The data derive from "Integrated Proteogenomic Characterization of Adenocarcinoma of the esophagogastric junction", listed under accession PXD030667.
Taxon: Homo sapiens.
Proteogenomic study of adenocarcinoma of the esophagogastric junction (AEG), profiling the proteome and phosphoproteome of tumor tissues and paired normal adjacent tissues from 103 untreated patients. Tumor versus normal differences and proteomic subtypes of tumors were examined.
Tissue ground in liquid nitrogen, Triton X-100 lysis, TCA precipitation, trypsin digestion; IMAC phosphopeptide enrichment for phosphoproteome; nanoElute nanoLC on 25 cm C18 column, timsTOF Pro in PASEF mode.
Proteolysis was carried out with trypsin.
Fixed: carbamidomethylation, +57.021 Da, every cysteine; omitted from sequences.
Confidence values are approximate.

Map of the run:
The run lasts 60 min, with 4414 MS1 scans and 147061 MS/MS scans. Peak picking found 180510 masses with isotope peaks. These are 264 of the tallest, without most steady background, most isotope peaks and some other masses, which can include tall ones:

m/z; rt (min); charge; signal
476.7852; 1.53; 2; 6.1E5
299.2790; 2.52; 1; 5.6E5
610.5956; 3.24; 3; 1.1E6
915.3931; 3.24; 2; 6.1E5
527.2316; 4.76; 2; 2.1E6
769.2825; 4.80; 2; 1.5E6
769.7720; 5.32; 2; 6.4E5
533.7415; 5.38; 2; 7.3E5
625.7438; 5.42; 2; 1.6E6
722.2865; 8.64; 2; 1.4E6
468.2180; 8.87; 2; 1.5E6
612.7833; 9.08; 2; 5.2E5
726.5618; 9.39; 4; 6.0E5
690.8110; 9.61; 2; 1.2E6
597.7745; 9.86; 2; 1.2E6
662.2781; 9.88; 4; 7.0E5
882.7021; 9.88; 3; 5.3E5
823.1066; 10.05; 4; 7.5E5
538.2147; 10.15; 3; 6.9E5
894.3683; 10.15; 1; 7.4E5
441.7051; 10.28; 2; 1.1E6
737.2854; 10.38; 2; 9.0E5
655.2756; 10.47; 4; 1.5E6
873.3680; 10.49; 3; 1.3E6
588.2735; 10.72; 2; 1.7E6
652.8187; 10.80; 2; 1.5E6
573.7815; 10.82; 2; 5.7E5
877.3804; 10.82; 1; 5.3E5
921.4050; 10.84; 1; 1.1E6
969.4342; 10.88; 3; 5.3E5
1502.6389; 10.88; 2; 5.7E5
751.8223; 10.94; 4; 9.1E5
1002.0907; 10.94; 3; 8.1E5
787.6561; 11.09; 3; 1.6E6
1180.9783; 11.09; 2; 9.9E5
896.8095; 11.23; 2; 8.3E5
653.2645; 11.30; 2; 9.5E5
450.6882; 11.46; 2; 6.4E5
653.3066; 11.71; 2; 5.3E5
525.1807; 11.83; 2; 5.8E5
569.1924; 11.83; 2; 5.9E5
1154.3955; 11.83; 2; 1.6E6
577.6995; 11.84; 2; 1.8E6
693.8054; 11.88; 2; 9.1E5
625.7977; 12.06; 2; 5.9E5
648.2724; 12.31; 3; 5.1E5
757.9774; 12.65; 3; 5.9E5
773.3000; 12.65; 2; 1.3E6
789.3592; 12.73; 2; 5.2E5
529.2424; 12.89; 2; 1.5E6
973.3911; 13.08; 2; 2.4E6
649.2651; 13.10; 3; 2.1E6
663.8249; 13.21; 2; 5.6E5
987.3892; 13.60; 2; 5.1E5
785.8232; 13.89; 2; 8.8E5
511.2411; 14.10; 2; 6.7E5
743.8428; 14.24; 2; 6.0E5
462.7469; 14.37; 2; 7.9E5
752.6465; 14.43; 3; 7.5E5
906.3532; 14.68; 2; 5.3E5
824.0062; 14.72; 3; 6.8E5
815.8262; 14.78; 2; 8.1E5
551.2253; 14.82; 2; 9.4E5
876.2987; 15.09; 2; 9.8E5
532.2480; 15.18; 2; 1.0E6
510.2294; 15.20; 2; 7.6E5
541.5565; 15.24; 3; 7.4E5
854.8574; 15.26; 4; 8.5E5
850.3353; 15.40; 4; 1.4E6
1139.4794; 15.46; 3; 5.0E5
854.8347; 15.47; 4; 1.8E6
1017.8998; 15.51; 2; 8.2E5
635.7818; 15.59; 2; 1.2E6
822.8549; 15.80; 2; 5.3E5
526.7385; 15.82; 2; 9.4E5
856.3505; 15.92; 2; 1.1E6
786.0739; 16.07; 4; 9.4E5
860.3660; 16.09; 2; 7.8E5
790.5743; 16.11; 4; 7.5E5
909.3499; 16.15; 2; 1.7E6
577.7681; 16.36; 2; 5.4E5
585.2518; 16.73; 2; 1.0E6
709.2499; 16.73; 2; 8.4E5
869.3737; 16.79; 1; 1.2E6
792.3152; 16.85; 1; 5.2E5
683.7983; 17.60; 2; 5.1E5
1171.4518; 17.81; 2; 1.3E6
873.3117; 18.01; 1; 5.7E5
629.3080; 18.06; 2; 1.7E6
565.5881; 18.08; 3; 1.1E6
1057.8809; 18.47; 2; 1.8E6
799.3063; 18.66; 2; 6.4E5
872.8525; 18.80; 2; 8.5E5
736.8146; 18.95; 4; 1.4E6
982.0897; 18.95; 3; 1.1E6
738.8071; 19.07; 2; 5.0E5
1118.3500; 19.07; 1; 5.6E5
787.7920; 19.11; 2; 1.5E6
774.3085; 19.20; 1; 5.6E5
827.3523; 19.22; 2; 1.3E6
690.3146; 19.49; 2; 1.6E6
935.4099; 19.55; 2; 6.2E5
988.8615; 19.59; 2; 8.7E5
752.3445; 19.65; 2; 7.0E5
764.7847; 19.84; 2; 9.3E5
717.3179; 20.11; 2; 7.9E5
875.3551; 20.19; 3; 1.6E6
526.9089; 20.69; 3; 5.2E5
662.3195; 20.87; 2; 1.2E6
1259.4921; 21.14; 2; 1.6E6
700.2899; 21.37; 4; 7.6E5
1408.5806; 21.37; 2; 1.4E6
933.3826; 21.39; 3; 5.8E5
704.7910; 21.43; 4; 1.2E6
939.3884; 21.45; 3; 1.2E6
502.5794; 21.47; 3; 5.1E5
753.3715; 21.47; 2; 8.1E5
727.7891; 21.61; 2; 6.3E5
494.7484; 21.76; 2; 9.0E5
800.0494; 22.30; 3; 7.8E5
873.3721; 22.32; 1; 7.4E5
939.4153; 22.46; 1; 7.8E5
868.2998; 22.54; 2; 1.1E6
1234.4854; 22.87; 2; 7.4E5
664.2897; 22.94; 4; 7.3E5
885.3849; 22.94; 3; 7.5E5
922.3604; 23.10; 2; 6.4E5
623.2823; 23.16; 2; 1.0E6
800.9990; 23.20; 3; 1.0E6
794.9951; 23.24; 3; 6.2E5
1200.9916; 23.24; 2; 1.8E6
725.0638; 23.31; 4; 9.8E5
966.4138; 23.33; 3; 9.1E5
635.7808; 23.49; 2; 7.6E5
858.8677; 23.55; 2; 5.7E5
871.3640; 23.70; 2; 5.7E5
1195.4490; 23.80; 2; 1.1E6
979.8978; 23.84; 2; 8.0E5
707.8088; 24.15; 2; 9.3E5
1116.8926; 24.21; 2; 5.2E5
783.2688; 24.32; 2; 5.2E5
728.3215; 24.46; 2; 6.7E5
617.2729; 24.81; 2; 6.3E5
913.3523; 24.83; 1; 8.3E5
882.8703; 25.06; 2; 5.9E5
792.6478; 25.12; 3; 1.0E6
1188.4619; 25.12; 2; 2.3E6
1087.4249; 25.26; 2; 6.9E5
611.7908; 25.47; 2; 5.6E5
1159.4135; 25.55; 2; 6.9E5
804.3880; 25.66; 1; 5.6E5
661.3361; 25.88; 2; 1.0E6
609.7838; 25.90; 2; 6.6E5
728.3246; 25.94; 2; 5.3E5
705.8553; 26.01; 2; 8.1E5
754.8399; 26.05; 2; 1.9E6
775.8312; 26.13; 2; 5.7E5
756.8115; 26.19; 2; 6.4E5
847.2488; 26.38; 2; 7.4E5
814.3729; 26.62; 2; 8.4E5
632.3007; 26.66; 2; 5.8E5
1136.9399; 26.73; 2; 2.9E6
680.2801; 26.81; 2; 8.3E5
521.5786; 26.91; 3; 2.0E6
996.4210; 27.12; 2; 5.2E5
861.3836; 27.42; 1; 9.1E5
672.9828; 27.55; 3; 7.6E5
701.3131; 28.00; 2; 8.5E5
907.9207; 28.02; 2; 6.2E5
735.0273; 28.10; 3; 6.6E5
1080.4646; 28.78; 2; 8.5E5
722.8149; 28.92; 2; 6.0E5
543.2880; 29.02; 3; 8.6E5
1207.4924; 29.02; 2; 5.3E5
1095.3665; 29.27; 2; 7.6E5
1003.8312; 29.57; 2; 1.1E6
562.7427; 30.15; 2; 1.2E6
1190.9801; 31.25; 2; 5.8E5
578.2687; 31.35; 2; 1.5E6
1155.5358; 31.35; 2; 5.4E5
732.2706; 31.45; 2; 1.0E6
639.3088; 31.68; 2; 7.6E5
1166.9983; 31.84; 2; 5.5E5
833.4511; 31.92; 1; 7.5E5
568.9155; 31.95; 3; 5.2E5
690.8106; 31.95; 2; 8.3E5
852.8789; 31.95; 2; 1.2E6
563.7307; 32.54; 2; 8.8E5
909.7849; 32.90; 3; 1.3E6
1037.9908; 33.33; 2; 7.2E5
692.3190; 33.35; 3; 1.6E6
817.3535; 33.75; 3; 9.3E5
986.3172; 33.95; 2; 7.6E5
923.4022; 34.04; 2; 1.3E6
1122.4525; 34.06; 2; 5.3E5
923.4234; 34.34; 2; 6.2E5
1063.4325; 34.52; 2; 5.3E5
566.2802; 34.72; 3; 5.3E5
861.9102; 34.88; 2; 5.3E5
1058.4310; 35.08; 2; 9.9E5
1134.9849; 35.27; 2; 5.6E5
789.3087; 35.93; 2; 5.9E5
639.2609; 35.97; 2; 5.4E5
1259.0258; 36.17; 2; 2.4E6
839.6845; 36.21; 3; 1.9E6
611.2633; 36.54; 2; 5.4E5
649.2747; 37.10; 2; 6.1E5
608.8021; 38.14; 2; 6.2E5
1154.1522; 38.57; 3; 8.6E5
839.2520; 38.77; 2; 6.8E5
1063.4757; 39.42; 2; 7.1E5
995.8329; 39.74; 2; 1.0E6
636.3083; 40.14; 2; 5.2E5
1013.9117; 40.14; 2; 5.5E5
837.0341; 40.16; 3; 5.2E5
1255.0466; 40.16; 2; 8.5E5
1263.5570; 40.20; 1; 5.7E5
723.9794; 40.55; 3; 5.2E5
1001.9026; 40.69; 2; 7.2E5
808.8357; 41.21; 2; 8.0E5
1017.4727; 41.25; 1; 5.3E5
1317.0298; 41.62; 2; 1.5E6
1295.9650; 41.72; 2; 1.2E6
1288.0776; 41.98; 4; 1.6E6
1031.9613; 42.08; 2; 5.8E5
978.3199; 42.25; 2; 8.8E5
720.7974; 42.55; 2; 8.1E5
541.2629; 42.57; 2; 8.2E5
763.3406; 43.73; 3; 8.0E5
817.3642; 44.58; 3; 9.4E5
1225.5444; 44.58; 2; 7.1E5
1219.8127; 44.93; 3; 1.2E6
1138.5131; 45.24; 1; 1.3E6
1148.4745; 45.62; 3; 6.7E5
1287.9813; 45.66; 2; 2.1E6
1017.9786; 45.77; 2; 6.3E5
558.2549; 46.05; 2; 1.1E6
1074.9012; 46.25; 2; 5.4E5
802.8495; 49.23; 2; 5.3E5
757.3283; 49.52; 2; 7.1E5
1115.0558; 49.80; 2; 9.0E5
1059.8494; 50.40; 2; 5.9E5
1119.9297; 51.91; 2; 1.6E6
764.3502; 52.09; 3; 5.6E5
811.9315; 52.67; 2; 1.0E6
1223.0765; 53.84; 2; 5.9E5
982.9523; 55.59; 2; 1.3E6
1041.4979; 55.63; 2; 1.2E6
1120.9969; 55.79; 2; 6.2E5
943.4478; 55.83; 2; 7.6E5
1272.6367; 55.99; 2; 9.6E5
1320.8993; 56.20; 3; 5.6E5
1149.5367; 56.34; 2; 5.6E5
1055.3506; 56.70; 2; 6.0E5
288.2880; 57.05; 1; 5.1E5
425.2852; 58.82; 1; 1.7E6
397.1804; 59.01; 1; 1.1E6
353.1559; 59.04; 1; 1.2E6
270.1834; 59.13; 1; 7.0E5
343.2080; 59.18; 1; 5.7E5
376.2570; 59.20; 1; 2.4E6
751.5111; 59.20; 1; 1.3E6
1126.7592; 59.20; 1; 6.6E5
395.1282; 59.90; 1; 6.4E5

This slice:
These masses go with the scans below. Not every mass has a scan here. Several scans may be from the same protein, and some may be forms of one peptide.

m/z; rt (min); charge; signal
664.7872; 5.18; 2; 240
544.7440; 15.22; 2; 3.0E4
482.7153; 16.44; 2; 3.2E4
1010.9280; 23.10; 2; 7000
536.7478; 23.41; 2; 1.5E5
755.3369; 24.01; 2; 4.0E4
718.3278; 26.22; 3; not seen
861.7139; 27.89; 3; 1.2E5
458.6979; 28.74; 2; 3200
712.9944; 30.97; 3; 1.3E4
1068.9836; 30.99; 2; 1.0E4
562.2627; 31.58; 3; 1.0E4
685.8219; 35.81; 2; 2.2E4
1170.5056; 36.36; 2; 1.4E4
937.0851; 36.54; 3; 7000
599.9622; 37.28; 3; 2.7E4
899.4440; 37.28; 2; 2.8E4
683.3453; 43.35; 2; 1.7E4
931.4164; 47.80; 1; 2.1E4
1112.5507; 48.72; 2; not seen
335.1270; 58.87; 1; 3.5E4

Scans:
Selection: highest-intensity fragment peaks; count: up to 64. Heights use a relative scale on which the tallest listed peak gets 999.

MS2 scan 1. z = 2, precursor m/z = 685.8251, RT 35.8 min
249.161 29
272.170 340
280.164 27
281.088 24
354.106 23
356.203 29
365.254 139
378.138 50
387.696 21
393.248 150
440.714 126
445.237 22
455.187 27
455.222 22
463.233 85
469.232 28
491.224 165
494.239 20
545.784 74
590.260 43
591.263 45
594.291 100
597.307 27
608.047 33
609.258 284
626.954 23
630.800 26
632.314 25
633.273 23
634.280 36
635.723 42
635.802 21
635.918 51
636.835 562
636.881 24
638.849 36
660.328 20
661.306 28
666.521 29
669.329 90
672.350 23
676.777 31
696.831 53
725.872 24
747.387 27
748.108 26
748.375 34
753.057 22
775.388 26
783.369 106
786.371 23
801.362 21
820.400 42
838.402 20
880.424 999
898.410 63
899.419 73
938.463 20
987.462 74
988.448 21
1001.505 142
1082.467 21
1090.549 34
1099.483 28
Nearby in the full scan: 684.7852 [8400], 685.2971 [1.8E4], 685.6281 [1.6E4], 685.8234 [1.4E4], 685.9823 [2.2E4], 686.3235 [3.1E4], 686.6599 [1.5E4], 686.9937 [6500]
Putative peptide: LS(ph)PLPGGPGAGDPR (90%)
Assigned peaks:
y2	272.170
b3-98	280.164
b2	281.088
b3	378.138
b4-98	393.248
y10(2+)	440.714
b4	491.224
y12(2+)	545.784
precursor-98(2+)	636.835
y7	669.329
y9	783.369
y10	880.424
b12-98	1001.505
y12	1090.549
b12	1099.483

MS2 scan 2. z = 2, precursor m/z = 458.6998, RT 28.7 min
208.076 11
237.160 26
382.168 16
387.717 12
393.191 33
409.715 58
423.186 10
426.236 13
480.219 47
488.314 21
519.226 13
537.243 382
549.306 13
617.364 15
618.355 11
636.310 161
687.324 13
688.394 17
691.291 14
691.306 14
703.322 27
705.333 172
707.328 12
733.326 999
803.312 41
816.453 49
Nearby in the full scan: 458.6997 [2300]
Putative peptide: LS(ph)VGSSMR (99%)
Assigned peaks:
y3	393.191
precursor-98(2+)	409.715
b5-98	426.236
y4	480.219
y5-18	519.226
y5	537.243
y6	636.310
y7-98	705.333
y7	803.312

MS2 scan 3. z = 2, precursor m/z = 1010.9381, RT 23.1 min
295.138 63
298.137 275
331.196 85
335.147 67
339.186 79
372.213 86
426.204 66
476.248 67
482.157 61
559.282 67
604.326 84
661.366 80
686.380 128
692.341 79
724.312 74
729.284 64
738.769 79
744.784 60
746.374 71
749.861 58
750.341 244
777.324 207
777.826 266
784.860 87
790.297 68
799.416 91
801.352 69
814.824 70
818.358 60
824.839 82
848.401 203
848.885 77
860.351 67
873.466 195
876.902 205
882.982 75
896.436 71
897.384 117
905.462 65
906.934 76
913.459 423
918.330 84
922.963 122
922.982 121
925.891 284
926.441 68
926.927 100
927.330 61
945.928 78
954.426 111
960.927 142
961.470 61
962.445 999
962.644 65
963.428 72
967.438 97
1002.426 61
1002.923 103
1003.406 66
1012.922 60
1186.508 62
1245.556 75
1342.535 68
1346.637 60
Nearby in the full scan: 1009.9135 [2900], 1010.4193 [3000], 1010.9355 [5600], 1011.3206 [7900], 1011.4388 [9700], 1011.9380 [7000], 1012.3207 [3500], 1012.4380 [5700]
Putative peptide: unidentified

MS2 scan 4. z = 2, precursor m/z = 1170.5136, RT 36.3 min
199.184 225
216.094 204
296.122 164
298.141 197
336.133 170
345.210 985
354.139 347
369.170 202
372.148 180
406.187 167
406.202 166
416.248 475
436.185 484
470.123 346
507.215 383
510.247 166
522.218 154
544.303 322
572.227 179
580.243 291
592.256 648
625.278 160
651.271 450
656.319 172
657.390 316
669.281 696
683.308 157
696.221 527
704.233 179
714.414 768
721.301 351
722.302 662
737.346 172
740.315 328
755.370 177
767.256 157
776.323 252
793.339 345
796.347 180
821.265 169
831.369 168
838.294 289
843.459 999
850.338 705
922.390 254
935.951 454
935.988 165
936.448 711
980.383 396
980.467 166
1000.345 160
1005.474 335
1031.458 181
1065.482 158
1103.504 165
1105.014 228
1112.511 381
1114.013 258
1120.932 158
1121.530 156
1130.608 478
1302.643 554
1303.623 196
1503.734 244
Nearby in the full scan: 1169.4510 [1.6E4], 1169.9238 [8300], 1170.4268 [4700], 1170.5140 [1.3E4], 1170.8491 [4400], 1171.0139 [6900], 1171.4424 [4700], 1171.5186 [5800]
Putative peptide: NTSS(ph)PEAAAEGDSTVEGLQAPTK (75%); alternatively NTS(ph)SPEAAAEGDSTVEGLQAPTK (20%)
Same sequence; the site is what is uncertain.
Assigned peaks (best match):
b2	216.094
int(PEA)	298.141
y3	345.210
b4-98	372.148
y4	416.248
b4	470.123
y5	544.303
y6	657.390
b7-98	669.281
b6	696.221
y7	714.414
b8-98	740.315
b7	767.256
b8-17	821.265
b8	838.294
y8	843.459
y19(2+)	935.951
y19(2+) M+1	936.448
precursor-98(2+)	1121.530
y11	1130.608
y13	1302.643

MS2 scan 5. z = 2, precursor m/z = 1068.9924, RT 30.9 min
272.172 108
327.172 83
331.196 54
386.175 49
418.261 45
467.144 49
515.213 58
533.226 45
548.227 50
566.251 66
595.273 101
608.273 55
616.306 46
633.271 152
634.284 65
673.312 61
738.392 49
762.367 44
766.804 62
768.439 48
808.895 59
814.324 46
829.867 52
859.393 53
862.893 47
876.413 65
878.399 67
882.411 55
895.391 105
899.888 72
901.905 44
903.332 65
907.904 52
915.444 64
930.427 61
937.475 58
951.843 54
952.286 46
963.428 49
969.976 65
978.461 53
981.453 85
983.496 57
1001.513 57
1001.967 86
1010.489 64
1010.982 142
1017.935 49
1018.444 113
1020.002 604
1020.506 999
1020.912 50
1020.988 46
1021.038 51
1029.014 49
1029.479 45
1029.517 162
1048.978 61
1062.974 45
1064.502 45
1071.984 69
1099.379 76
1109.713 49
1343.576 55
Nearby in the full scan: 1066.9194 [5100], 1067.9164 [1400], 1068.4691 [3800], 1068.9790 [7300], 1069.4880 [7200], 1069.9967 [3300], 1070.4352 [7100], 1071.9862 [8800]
Putative peptide: MSVPGRPAGEEPPAQPPS(ph)PR (60%); alternatively SESHTDLTFSRELTNDER (5%)
Another sequence also explains some of the peaks.
Assigned peaks (best match):
y2	272.172
y5	633.271
y11-17(2+)	634.284
y17-17(2+)	901.905
precursor-98(2+)	1020.002
precursor-98(2+) M+1	1020.506

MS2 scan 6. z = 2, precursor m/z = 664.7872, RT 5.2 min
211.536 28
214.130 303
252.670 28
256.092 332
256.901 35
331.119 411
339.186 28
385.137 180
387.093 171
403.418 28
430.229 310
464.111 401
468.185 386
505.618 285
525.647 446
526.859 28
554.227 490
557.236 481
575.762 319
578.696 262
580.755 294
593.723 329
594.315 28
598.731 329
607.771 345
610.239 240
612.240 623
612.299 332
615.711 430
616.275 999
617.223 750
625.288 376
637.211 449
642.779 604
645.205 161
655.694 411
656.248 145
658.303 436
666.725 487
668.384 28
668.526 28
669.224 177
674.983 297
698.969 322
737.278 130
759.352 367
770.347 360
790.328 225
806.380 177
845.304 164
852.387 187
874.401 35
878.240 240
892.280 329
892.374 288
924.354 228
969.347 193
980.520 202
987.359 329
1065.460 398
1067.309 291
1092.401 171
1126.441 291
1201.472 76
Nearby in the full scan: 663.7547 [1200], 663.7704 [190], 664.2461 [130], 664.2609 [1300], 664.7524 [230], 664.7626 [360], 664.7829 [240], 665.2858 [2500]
Putative peptide: none found

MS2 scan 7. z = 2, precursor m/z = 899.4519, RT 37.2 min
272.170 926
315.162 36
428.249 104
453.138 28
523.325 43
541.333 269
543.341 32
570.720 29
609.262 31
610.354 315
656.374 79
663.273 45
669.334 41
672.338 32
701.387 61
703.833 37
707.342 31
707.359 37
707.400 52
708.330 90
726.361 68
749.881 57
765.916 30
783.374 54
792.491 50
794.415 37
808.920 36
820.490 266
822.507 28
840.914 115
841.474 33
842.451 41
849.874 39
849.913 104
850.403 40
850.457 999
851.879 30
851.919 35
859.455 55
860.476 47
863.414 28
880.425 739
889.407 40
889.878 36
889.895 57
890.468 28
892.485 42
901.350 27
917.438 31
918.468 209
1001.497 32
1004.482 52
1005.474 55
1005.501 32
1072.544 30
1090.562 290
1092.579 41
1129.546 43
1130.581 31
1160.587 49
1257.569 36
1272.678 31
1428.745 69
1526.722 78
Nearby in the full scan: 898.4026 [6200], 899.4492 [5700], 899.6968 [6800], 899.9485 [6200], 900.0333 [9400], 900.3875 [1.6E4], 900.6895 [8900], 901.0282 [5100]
Against scan 1, this peptide measures about 427.25 Da heavier. Shared peaks include scan 1's y2, y7, y9, y10 and y12. Shifted by that mass: scan 1's b2 to 708.330 (b6 here), b4 to 918.468 (b8 here), b12 to 1526.722 (b16 here).
Putative peptide: LGEKLS(ph)PLPGGPGAGDPR (99%)
Assigned peaks:
y2	272.170
b4	428.249
b5-18	523.325
b5	541.333
b6-98	610.354
y7	669.334
b7-98	707.400
b6	708.330
y15(2+)	749.881
y9	783.374
b8-98	820.490
precursor-98(2+)	850.457
y10	880.425
a8	890.468
b8	918.468
b10	1072.544
y12	1090.562
y13	1257.569
y14-98	1272.678
b16-98	1428.745
b16	1526.722

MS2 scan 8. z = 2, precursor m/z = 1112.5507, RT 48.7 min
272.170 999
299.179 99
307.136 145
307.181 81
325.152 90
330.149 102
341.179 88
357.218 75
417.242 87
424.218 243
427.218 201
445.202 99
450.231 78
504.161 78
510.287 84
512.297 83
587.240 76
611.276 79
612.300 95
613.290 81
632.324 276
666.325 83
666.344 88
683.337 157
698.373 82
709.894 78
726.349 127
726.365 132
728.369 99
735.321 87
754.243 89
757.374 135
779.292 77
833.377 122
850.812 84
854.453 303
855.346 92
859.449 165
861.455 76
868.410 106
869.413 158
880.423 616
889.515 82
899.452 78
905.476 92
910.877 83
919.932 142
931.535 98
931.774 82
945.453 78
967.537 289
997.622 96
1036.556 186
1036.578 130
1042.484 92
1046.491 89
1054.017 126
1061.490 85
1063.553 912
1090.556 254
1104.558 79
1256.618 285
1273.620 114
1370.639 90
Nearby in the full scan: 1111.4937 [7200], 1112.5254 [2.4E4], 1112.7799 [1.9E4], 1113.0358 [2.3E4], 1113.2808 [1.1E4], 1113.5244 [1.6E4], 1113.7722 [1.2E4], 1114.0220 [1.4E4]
Relative to scan 7, the neutral mass is about 426.20 Da heavier. Recurring here: that scan's y2, y10 and y12. Moved by the same mass: scan 7's b4 to 854.453 (b8 here), b5 to 967.537 (b9 here).
Putative peptide: SPLELGEKLS(ph)PLPGGPGAGDPR (90%)
Assigned peaks:
y2	272.170
b4	427.218
int(PLELG)	510.287
a7	698.373
y8	726.349
b7	726.365
b8	854.453
y10	880.423
y18(2+)	899.452
b9	967.537
b10-98	1036.556
precursor-98(2+)	1063.553
y12	1090.556
y14	1370.639

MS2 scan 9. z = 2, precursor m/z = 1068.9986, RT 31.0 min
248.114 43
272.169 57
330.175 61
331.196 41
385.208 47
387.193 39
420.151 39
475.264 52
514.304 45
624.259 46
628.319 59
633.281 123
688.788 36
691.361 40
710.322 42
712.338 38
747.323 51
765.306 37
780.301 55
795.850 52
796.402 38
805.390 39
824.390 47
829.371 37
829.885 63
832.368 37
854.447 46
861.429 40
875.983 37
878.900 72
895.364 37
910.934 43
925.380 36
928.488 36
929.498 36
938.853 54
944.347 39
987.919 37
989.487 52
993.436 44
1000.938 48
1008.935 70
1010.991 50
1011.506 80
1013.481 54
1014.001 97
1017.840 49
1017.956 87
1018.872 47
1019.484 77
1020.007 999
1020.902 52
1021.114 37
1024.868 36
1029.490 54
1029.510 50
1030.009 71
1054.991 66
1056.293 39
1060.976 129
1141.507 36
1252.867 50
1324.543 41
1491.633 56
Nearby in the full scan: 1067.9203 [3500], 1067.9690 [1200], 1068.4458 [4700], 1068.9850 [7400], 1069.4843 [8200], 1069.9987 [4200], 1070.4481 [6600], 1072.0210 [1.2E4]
Putative peptide: MSVPGRPAGEEPPAQPPS(ph)PR (90%)
Assigned peaks:
y2	272.169
b6	628.319
y5	633.281
b8	796.402
y15-18(2+)	824.390
y7	832.368
y17-98(2+)	861.429
y9-98	928.488
y9-98 M+1	929.498
precursor-98(2+)	1020.007
y12-17	1324.543
y14-18	1491.633

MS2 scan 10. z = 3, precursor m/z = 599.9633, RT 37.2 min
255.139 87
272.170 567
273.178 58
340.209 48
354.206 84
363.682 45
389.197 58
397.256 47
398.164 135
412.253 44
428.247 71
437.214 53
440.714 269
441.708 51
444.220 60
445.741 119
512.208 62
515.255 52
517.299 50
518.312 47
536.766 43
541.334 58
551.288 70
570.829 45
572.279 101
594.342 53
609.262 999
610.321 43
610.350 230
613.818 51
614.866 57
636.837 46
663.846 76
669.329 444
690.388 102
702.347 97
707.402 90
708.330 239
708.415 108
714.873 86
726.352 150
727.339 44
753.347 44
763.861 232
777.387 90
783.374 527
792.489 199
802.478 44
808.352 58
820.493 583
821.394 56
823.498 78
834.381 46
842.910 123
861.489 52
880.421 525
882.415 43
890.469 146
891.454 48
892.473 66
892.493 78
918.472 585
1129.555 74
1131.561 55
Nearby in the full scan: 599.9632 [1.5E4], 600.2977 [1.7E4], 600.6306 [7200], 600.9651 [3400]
Same neutral mass as scan 7, in a different charge state and at about the same time. The peaks in common include that scan's b4, b5, b6, b8, y2, y7, y9 and y10.
Putative peptide: LGEKLS(ph)PLPGGPGAGDPR (99%)
Assigned peaks:
y2	272.170
b7-98(2+)	354.206
y8(2+)	363.682
int(PGAGD)	398.164
b4	428.247
int(PGGPGA)	437.214
y10(2+)	440.714
y4	444.220
y5	515.255
b10(2+)	536.766
b5	541.334
y6	572.279
b6-98	610.350
b12(2+)	613.818
y14-98(2+)	636.837
y7	669.329
b7-98	707.402
b6	708.330
b16-98(2+)	714.873
y8	726.352
b16(2+)	763.861
y9	783.374
b8-98	820.493
y17-17(2+)	834.381
y17(2+)	842.910
y10	880.421
a8	890.469
b8	918.472
b11	1129.555

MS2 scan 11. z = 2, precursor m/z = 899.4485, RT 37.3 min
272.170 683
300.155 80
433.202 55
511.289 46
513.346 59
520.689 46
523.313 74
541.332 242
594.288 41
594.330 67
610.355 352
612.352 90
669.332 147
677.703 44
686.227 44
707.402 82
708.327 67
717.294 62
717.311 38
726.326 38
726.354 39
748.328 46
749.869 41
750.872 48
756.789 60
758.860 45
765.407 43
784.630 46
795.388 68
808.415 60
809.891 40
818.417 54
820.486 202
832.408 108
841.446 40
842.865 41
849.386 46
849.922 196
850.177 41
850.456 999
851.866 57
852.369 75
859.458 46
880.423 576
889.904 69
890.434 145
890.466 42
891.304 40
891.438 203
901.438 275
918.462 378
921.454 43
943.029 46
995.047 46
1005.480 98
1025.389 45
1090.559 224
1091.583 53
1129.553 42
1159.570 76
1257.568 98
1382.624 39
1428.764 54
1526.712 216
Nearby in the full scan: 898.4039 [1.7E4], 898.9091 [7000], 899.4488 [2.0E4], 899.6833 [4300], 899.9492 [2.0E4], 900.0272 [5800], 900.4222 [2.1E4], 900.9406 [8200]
The same precursor as scan 7 and at about the same time. Shared peaks include that scan's b8, b16, y2, y7, y10, y12, y13 and y15(2+).
Putative peptide: LGEKLS(ph)PLPGGPGAGDPR (99%)
Assigned peaks:
y2	272.170
b3	300.155
b5-18	523.313
b5	541.332
b6-98	610.355
y7	669.332
b7-98	707.402
b6	708.327
y8	726.354
y15(2+)	749.869
y16-98(2+)	765.407
b8-98	820.486
precursor-98(2+)	850.456
y10	880.423
precursor-18(2+)	890.434
a8	890.466
b8-17	901.438
b8	918.462
y12	1090.559
b11	1129.553
y13-98	1159.570
y13	1257.568
b16-98	1428.764
b16	1526.712

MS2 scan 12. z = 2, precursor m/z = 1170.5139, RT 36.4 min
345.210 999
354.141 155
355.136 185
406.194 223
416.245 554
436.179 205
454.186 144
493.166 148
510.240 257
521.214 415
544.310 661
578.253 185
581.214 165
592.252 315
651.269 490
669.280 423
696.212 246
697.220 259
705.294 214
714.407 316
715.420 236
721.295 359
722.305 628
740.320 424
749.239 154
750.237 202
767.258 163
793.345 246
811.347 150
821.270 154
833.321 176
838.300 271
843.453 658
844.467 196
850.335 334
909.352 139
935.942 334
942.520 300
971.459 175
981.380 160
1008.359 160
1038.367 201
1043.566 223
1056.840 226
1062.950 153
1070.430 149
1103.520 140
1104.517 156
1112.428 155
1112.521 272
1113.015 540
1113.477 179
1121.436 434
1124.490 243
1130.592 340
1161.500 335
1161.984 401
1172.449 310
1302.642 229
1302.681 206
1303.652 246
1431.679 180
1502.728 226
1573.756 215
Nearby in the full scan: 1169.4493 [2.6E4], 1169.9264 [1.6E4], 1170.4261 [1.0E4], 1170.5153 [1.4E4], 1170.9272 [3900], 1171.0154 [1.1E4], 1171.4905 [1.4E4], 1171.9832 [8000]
Putative peptide: NTSS(ph)PEAAAEGDSTVEGLQAPTK (70%); alternatively NTS(ph)SPEAAAEGDSTVEGLQAPTK (25%)
Same sequence; the site is what is uncertain.
Assigned peaks (best match):
y3	345.210
y4	416.245
y5	544.310
b7-98	669.280
b6	696.212
y7	714.407
b8-98	740.320
b7-18	749.239
b7-17	750.237
b7	767.258
b9-98	811.347
b8-17	821.270
b8	838.300
y8	843.453
y19(2+)	935.942
y9	942.520
b10	1038.367
y10	1043.566
y21(2+)	1062.950
b12-98	1112.428
y22(2+)	1113.477
y11	1130.592
precursor-18(2+)	1161.500
precursor-17(2+)	1161.984
y13	1302.642
y13 M+1	1303.652
y14	1431.679
y15	1502.728
y16	1573.756

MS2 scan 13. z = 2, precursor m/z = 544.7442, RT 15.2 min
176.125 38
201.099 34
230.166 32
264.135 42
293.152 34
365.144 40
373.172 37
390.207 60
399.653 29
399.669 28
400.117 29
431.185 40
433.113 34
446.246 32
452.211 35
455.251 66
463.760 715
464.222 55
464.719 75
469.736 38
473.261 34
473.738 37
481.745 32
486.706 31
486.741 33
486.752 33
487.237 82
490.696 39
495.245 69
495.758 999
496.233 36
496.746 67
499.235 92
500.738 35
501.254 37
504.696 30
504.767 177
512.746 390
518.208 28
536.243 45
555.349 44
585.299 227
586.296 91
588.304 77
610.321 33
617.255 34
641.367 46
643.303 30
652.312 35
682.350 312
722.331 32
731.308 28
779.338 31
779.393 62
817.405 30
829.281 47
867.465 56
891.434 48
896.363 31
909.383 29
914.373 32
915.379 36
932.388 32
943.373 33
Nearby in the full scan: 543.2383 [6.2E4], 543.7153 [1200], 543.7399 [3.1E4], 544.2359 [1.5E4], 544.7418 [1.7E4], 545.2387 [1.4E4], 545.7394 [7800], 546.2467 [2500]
Putative peptide: RLS(ph)VGSSM(ox)R (60%); alternatively RLSVGS(ph)SM(ox)R (20%); alternatively RLSVGSS(ph)M(ox)R (5%)
Same sequence; the site is what is uncertain.
Assigned peaks (best match):
precursor-98(2+)	495.758
precursor-17(2+)	536.243
y6	652.312
b8-18	896.363
b8	914.373
y8-17	915.379
y8	932.388

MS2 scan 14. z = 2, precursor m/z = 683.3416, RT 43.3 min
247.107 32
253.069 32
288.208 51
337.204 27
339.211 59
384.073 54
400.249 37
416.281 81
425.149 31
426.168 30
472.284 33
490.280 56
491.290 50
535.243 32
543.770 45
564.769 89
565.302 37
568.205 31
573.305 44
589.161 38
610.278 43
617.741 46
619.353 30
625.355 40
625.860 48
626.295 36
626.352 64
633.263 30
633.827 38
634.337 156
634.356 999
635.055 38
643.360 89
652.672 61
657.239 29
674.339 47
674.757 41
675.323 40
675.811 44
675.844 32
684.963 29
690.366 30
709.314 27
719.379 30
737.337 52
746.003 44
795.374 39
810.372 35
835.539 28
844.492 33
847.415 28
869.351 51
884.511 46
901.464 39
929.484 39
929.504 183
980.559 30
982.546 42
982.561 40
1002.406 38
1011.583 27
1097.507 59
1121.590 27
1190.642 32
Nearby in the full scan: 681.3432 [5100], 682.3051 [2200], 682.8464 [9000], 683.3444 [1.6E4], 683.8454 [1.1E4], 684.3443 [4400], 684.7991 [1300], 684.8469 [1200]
Putative peptide: RLS(ph)PLEALSSGR (90%)
Assigned peaks:
b3-98	339.211
y6-17	573.305
precursor-98(2+)	634.356
precursor-18(2+)	674.339
y7	719.379
b7	847.415
y9	929.504

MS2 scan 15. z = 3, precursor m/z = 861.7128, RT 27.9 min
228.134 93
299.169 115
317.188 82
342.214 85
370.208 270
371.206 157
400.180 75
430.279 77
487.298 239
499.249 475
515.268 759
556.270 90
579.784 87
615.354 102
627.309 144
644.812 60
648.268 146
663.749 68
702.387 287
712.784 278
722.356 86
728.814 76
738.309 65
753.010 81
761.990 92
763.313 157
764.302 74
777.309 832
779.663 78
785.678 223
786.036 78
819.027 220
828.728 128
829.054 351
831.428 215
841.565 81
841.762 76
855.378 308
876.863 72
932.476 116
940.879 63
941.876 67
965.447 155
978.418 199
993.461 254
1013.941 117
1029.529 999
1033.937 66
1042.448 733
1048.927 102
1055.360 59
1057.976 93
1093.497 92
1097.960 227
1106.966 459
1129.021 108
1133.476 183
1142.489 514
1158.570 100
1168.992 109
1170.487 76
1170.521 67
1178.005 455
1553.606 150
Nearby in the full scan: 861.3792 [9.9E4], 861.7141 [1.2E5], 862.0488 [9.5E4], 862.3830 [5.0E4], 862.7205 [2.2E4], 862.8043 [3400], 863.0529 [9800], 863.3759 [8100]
Putative peptide: unknown

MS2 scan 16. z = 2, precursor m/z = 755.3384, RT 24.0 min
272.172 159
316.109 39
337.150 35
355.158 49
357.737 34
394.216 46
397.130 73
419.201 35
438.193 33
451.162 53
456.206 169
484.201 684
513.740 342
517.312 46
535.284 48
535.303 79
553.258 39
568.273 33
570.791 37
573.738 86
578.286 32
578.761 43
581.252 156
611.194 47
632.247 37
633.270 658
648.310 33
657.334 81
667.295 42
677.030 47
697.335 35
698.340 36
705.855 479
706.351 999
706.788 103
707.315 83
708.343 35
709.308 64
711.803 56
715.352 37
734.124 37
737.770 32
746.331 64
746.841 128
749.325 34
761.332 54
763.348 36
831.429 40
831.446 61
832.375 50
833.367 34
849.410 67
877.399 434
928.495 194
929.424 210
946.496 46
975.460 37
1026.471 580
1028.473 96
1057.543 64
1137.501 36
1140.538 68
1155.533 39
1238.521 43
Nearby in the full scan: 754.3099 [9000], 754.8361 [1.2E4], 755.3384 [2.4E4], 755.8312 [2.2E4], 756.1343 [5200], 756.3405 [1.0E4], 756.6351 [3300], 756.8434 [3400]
Compared with scan 9, this peptide measures about 627.32 Da lighter. Shared peaks include that scan's y2, y5 and y7.
Putative peptide: PAGEEPPAQPPS(ph)PR (99%)
Assigned peaks:
y2	272.172
b4-18	337.150
b4	355.158
y8-18(2+)	456.206
b5	484.201
y9(2+)	513.740
y5-98	535.303
a6	553.258
b6	581.252
y5	633.270
precursor-98(2+)	706.351
precursor-18(2+)	746.331
precursor-17(2+)	746.841
y6	761.332
y8-98	831.446
y7	832.375
a9	849.410
b9	877.399
y9-98	928.495
y8	929.424
y9	1026.471
y10-98	1057.543
y10-18	1137.501
b12-98	1140.538
y10	1155.533
b12	1238.521

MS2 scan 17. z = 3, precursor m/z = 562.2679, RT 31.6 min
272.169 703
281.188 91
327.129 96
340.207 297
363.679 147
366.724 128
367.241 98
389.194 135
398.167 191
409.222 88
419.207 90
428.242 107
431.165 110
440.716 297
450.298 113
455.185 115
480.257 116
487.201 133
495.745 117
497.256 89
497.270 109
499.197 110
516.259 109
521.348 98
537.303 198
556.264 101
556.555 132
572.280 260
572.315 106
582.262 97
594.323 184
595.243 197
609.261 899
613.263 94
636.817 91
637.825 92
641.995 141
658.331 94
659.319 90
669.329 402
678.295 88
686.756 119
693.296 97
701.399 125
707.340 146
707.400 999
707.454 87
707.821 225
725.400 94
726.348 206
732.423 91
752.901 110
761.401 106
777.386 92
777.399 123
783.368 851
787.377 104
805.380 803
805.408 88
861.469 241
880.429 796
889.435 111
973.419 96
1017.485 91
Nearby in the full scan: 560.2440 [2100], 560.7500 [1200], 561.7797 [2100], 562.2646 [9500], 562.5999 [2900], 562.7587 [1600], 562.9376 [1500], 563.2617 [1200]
Against scan 10, the neutral mass is about 113.09 Da lighter. Recurring here: that scan's y2, y6, y7, y8, y8(2+), y9, y10 and y10(2+). Moved by the same mass: scan 10's b5 to 428.242 (b4 here), b6 to 595.243 (b5 here), b8 to 805.380 (b7 here).
Putative peptide: GEKLS(ph)PLPGGPGAGDPR (99%)
Assigned peaks:
y2	272.169
y8(2+)	363.679
int(PGAGD)	398.167
b4	428.242
y10(2+)	440.716
y11(2+)	497.256
b5-98	497.270
precursor-18(3+)	556.264
y6	572.280
b13-98(2+)	572.315
b6-98	594.323
b5	595.243
b15-98(2+)	658.331
y7	669.329
b7-98	707.400
y8	726.348
a7	777.386
y9	783.368
b7-18	787.377
b7	805.380
b9-98	861.469
y10	880.429

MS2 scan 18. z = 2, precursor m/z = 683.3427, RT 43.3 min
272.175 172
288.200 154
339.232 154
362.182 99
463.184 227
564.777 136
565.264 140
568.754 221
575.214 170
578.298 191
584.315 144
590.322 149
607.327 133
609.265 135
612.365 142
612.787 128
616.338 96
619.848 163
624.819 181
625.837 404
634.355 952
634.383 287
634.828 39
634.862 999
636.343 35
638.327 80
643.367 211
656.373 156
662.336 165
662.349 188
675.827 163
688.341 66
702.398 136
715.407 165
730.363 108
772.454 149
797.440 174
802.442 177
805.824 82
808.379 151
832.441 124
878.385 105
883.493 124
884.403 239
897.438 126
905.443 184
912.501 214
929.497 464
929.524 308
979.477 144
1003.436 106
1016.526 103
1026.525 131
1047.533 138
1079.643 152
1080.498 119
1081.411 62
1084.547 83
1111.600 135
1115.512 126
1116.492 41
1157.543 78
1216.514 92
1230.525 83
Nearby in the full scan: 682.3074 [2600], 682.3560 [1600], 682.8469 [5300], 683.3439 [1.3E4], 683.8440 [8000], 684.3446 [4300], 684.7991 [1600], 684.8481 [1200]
Putative peptide: RLS(ph)PLEALSSGR (90%)
Assigned peaks:
y6	590.322
precursor-98(2+)	634.355
precursor-98(2+) M+1	634.862
y8	832.441
y9	929.497
b9	1047.533
y11-98	1111.600

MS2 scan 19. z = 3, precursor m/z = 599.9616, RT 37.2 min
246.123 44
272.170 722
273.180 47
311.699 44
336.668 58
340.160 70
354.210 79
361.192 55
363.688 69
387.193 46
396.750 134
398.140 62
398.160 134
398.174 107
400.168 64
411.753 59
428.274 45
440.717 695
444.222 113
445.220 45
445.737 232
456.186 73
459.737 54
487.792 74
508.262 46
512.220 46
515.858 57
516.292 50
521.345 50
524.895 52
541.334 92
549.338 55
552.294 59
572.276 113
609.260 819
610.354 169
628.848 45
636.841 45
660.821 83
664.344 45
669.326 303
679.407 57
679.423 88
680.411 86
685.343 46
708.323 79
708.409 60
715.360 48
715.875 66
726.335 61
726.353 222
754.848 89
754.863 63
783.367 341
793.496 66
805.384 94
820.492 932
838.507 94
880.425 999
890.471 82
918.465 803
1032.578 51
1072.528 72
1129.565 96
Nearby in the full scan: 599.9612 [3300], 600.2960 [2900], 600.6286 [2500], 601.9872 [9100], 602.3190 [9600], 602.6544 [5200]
The same precursor as scan 10 and at about the same time. The peaks in common include that scan's y2, y4, y6, y7, y8, y9, y10 and y10(2+).
Putative peptide: LGEKLS(ph)PLPGGPGAGDPR (99%)
Assigned peaks:
y2	272.170
b7-98(2+)	354.210
y3	387.193
y10(2+)	440.717
y4	444.222
b8(2+)	459.737
b10-98(2+)	487.792
b9(2+)	508.262
b11-98(2+)	516.292
b5	541.334
y6	572.276
b6-98	610.354
b14-98(2+)	628.848
y14-98(2+)	636.841
y7	669.326
b6	708.323
y8	726.353
b16-18(2+)	754.863
y9	783.367
b7	805.384
b8-98	820.492
y10	880.425
a8	890.471
b8	918.465
b10	1072.528
b11	1129.565

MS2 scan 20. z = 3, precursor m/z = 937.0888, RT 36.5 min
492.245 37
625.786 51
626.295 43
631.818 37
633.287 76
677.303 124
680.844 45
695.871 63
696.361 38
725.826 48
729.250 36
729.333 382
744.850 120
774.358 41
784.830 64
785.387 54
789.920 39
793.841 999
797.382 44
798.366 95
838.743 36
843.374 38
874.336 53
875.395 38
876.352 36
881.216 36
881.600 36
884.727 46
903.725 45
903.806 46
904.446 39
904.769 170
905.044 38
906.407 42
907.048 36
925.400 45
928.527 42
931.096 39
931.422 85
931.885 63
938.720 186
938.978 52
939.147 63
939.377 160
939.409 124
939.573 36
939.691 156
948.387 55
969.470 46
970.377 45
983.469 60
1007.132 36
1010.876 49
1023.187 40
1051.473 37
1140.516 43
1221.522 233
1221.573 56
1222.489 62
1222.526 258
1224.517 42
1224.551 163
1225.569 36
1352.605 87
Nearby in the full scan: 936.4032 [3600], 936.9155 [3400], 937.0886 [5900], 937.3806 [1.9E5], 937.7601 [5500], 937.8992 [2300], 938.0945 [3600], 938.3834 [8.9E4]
Putative peptide: none found

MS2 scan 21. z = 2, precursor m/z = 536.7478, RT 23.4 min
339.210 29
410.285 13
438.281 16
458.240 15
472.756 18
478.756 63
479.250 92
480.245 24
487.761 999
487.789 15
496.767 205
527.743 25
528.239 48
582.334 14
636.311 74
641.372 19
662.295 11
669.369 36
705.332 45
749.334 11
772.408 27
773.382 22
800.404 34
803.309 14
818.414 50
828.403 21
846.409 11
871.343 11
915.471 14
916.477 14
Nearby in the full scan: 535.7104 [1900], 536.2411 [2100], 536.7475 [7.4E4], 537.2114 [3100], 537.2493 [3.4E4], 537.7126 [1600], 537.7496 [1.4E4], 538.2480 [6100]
Putative peptide: RLS(ph)VGSSMR (98%)
Assigned peaks:
b3-98	339.210
b4-98	438.281
precursor-98(2+)	487.761
precursor-18(2+)	527.743
precursor-17(2+)	528.239
b6-98	582.334
y6	636.311
b6-18	662.295
b7-98	669.369
y7-98	705.332
b7-18	749.334
b8-98	800.404
y7	803.309
y8-98	818.414

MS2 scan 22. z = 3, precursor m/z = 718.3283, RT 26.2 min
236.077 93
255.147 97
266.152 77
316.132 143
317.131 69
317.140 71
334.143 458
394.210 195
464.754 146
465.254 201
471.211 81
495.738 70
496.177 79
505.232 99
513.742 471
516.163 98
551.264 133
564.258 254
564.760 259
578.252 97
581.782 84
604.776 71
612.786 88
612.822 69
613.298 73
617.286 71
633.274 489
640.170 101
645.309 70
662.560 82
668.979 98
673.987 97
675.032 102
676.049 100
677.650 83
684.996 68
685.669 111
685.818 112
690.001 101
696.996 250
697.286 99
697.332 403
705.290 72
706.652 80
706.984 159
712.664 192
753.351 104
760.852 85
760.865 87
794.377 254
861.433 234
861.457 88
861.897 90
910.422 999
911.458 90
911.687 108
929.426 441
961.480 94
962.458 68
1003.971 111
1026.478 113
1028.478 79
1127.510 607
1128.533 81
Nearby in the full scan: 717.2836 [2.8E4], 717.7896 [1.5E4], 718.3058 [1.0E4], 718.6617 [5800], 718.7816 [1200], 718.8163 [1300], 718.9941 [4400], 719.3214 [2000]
Relative to scan 16, this peptide measures about 643.30 Da heavier. Recurring here: that scan's y5, y8, y9 and y9(2+). Moved by the same mass: that scan's b5 to 1127.510 (b11 here).
Putative peptide: M(ox)SVPGRPAGEEPPAQPPS(ph)PR (90%)
Assigned peaks:
y2-17	255.147
int(PPA)	266.152
b3-18	316.132
y5(2+)	317.140
b3	334.143
int(PPAQ)	394.210
y9-98(2+)	464.754
y9-17(2+)	505.232
y9(2+)	513.742
b11(2+)	564.258
b11(2+) M+1	564.760
y10(2+)	578.252
b12(2+)	612.786
y5	633.274
precursor-98(3+)	685.669
precursor-64(3+)	696.996
precursor-64(3+) M+1	697.332
precursor-17(3+)	712.664
b15(2+)	760.865
y17-98(2+)	861.433
y16(2+)	861.897
y17(2+)	910.422
y8	929.426
y9	1026.478
b11	1127.510

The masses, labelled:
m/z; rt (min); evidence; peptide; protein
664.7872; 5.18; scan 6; unknown; -
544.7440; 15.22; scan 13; RLS(ph)VGSSM(ox)R (site uncertain); SLC43A2
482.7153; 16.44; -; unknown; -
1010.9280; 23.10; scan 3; unknown; -
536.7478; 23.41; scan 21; RLS(ph)VGSSMR; SLC43A2
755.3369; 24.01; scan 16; PAGEEPPAQPPS(ph)PR; WDFY4
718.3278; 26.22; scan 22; M(ox)SVPGRPAGEEPPAQPPS(ph)PR; WDFY4
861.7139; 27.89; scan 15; unknown; -
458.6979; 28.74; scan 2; LS(ph)VGSSMR; SLC43A2
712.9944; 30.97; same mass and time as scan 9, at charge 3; MSVPGRPAGEEPPAQPPS(ph)PR; WDFY4
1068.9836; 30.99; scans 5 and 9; MSVPGRPAGEEPPAQPPS(ph)PR; WDFY4
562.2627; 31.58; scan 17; GEKLS(ph)PLPGGPGAGDPR; NAB2
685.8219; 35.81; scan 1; LS(ph)PLPGGPGAGDPR; NAB2
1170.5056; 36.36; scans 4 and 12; NTSS(ph)PEAAAEGDSTVEGLQAPTK (site uncertain); WDFY4
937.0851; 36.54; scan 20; unknown; -
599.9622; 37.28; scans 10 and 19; LGEKLS(ph)PLPGGPGAGDPR; NAB2
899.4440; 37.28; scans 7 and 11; LGEKLS(ph)PLPGGPGAGDPR; NAB2
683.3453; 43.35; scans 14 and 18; RLS(ph)PLEALSSGR; WDFY4
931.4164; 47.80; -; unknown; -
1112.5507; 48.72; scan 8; SPLELGEKLS(ph)PLPGGPGAGDPR; NAB2
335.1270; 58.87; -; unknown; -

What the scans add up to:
- Scans 1, 7, 8, 10, 11, 17 and 19: 4 peptides of NGFI-A-binding protein 2 (NAB2, Q15742). These scans cover residues 162-183 of its 525 residues.
- Scans 2, 13 and 21: 2 peptides of Large neutral amino acids transporter small subunit 4 (SLC43A2, Q8N370). These scans cover residues 272-280 of its 569 residues.
- Scans 4, 9, 12, 14, 16, 18 and 22: 4 peptides of WD repeat- and FYVE domain-containing protein 4 (WDFY4, Q6ZS81). These scans cover residues 1844-1866, 2303-2314 and 3106-3125 of its 3184 residues. Scan 5 may belong here too.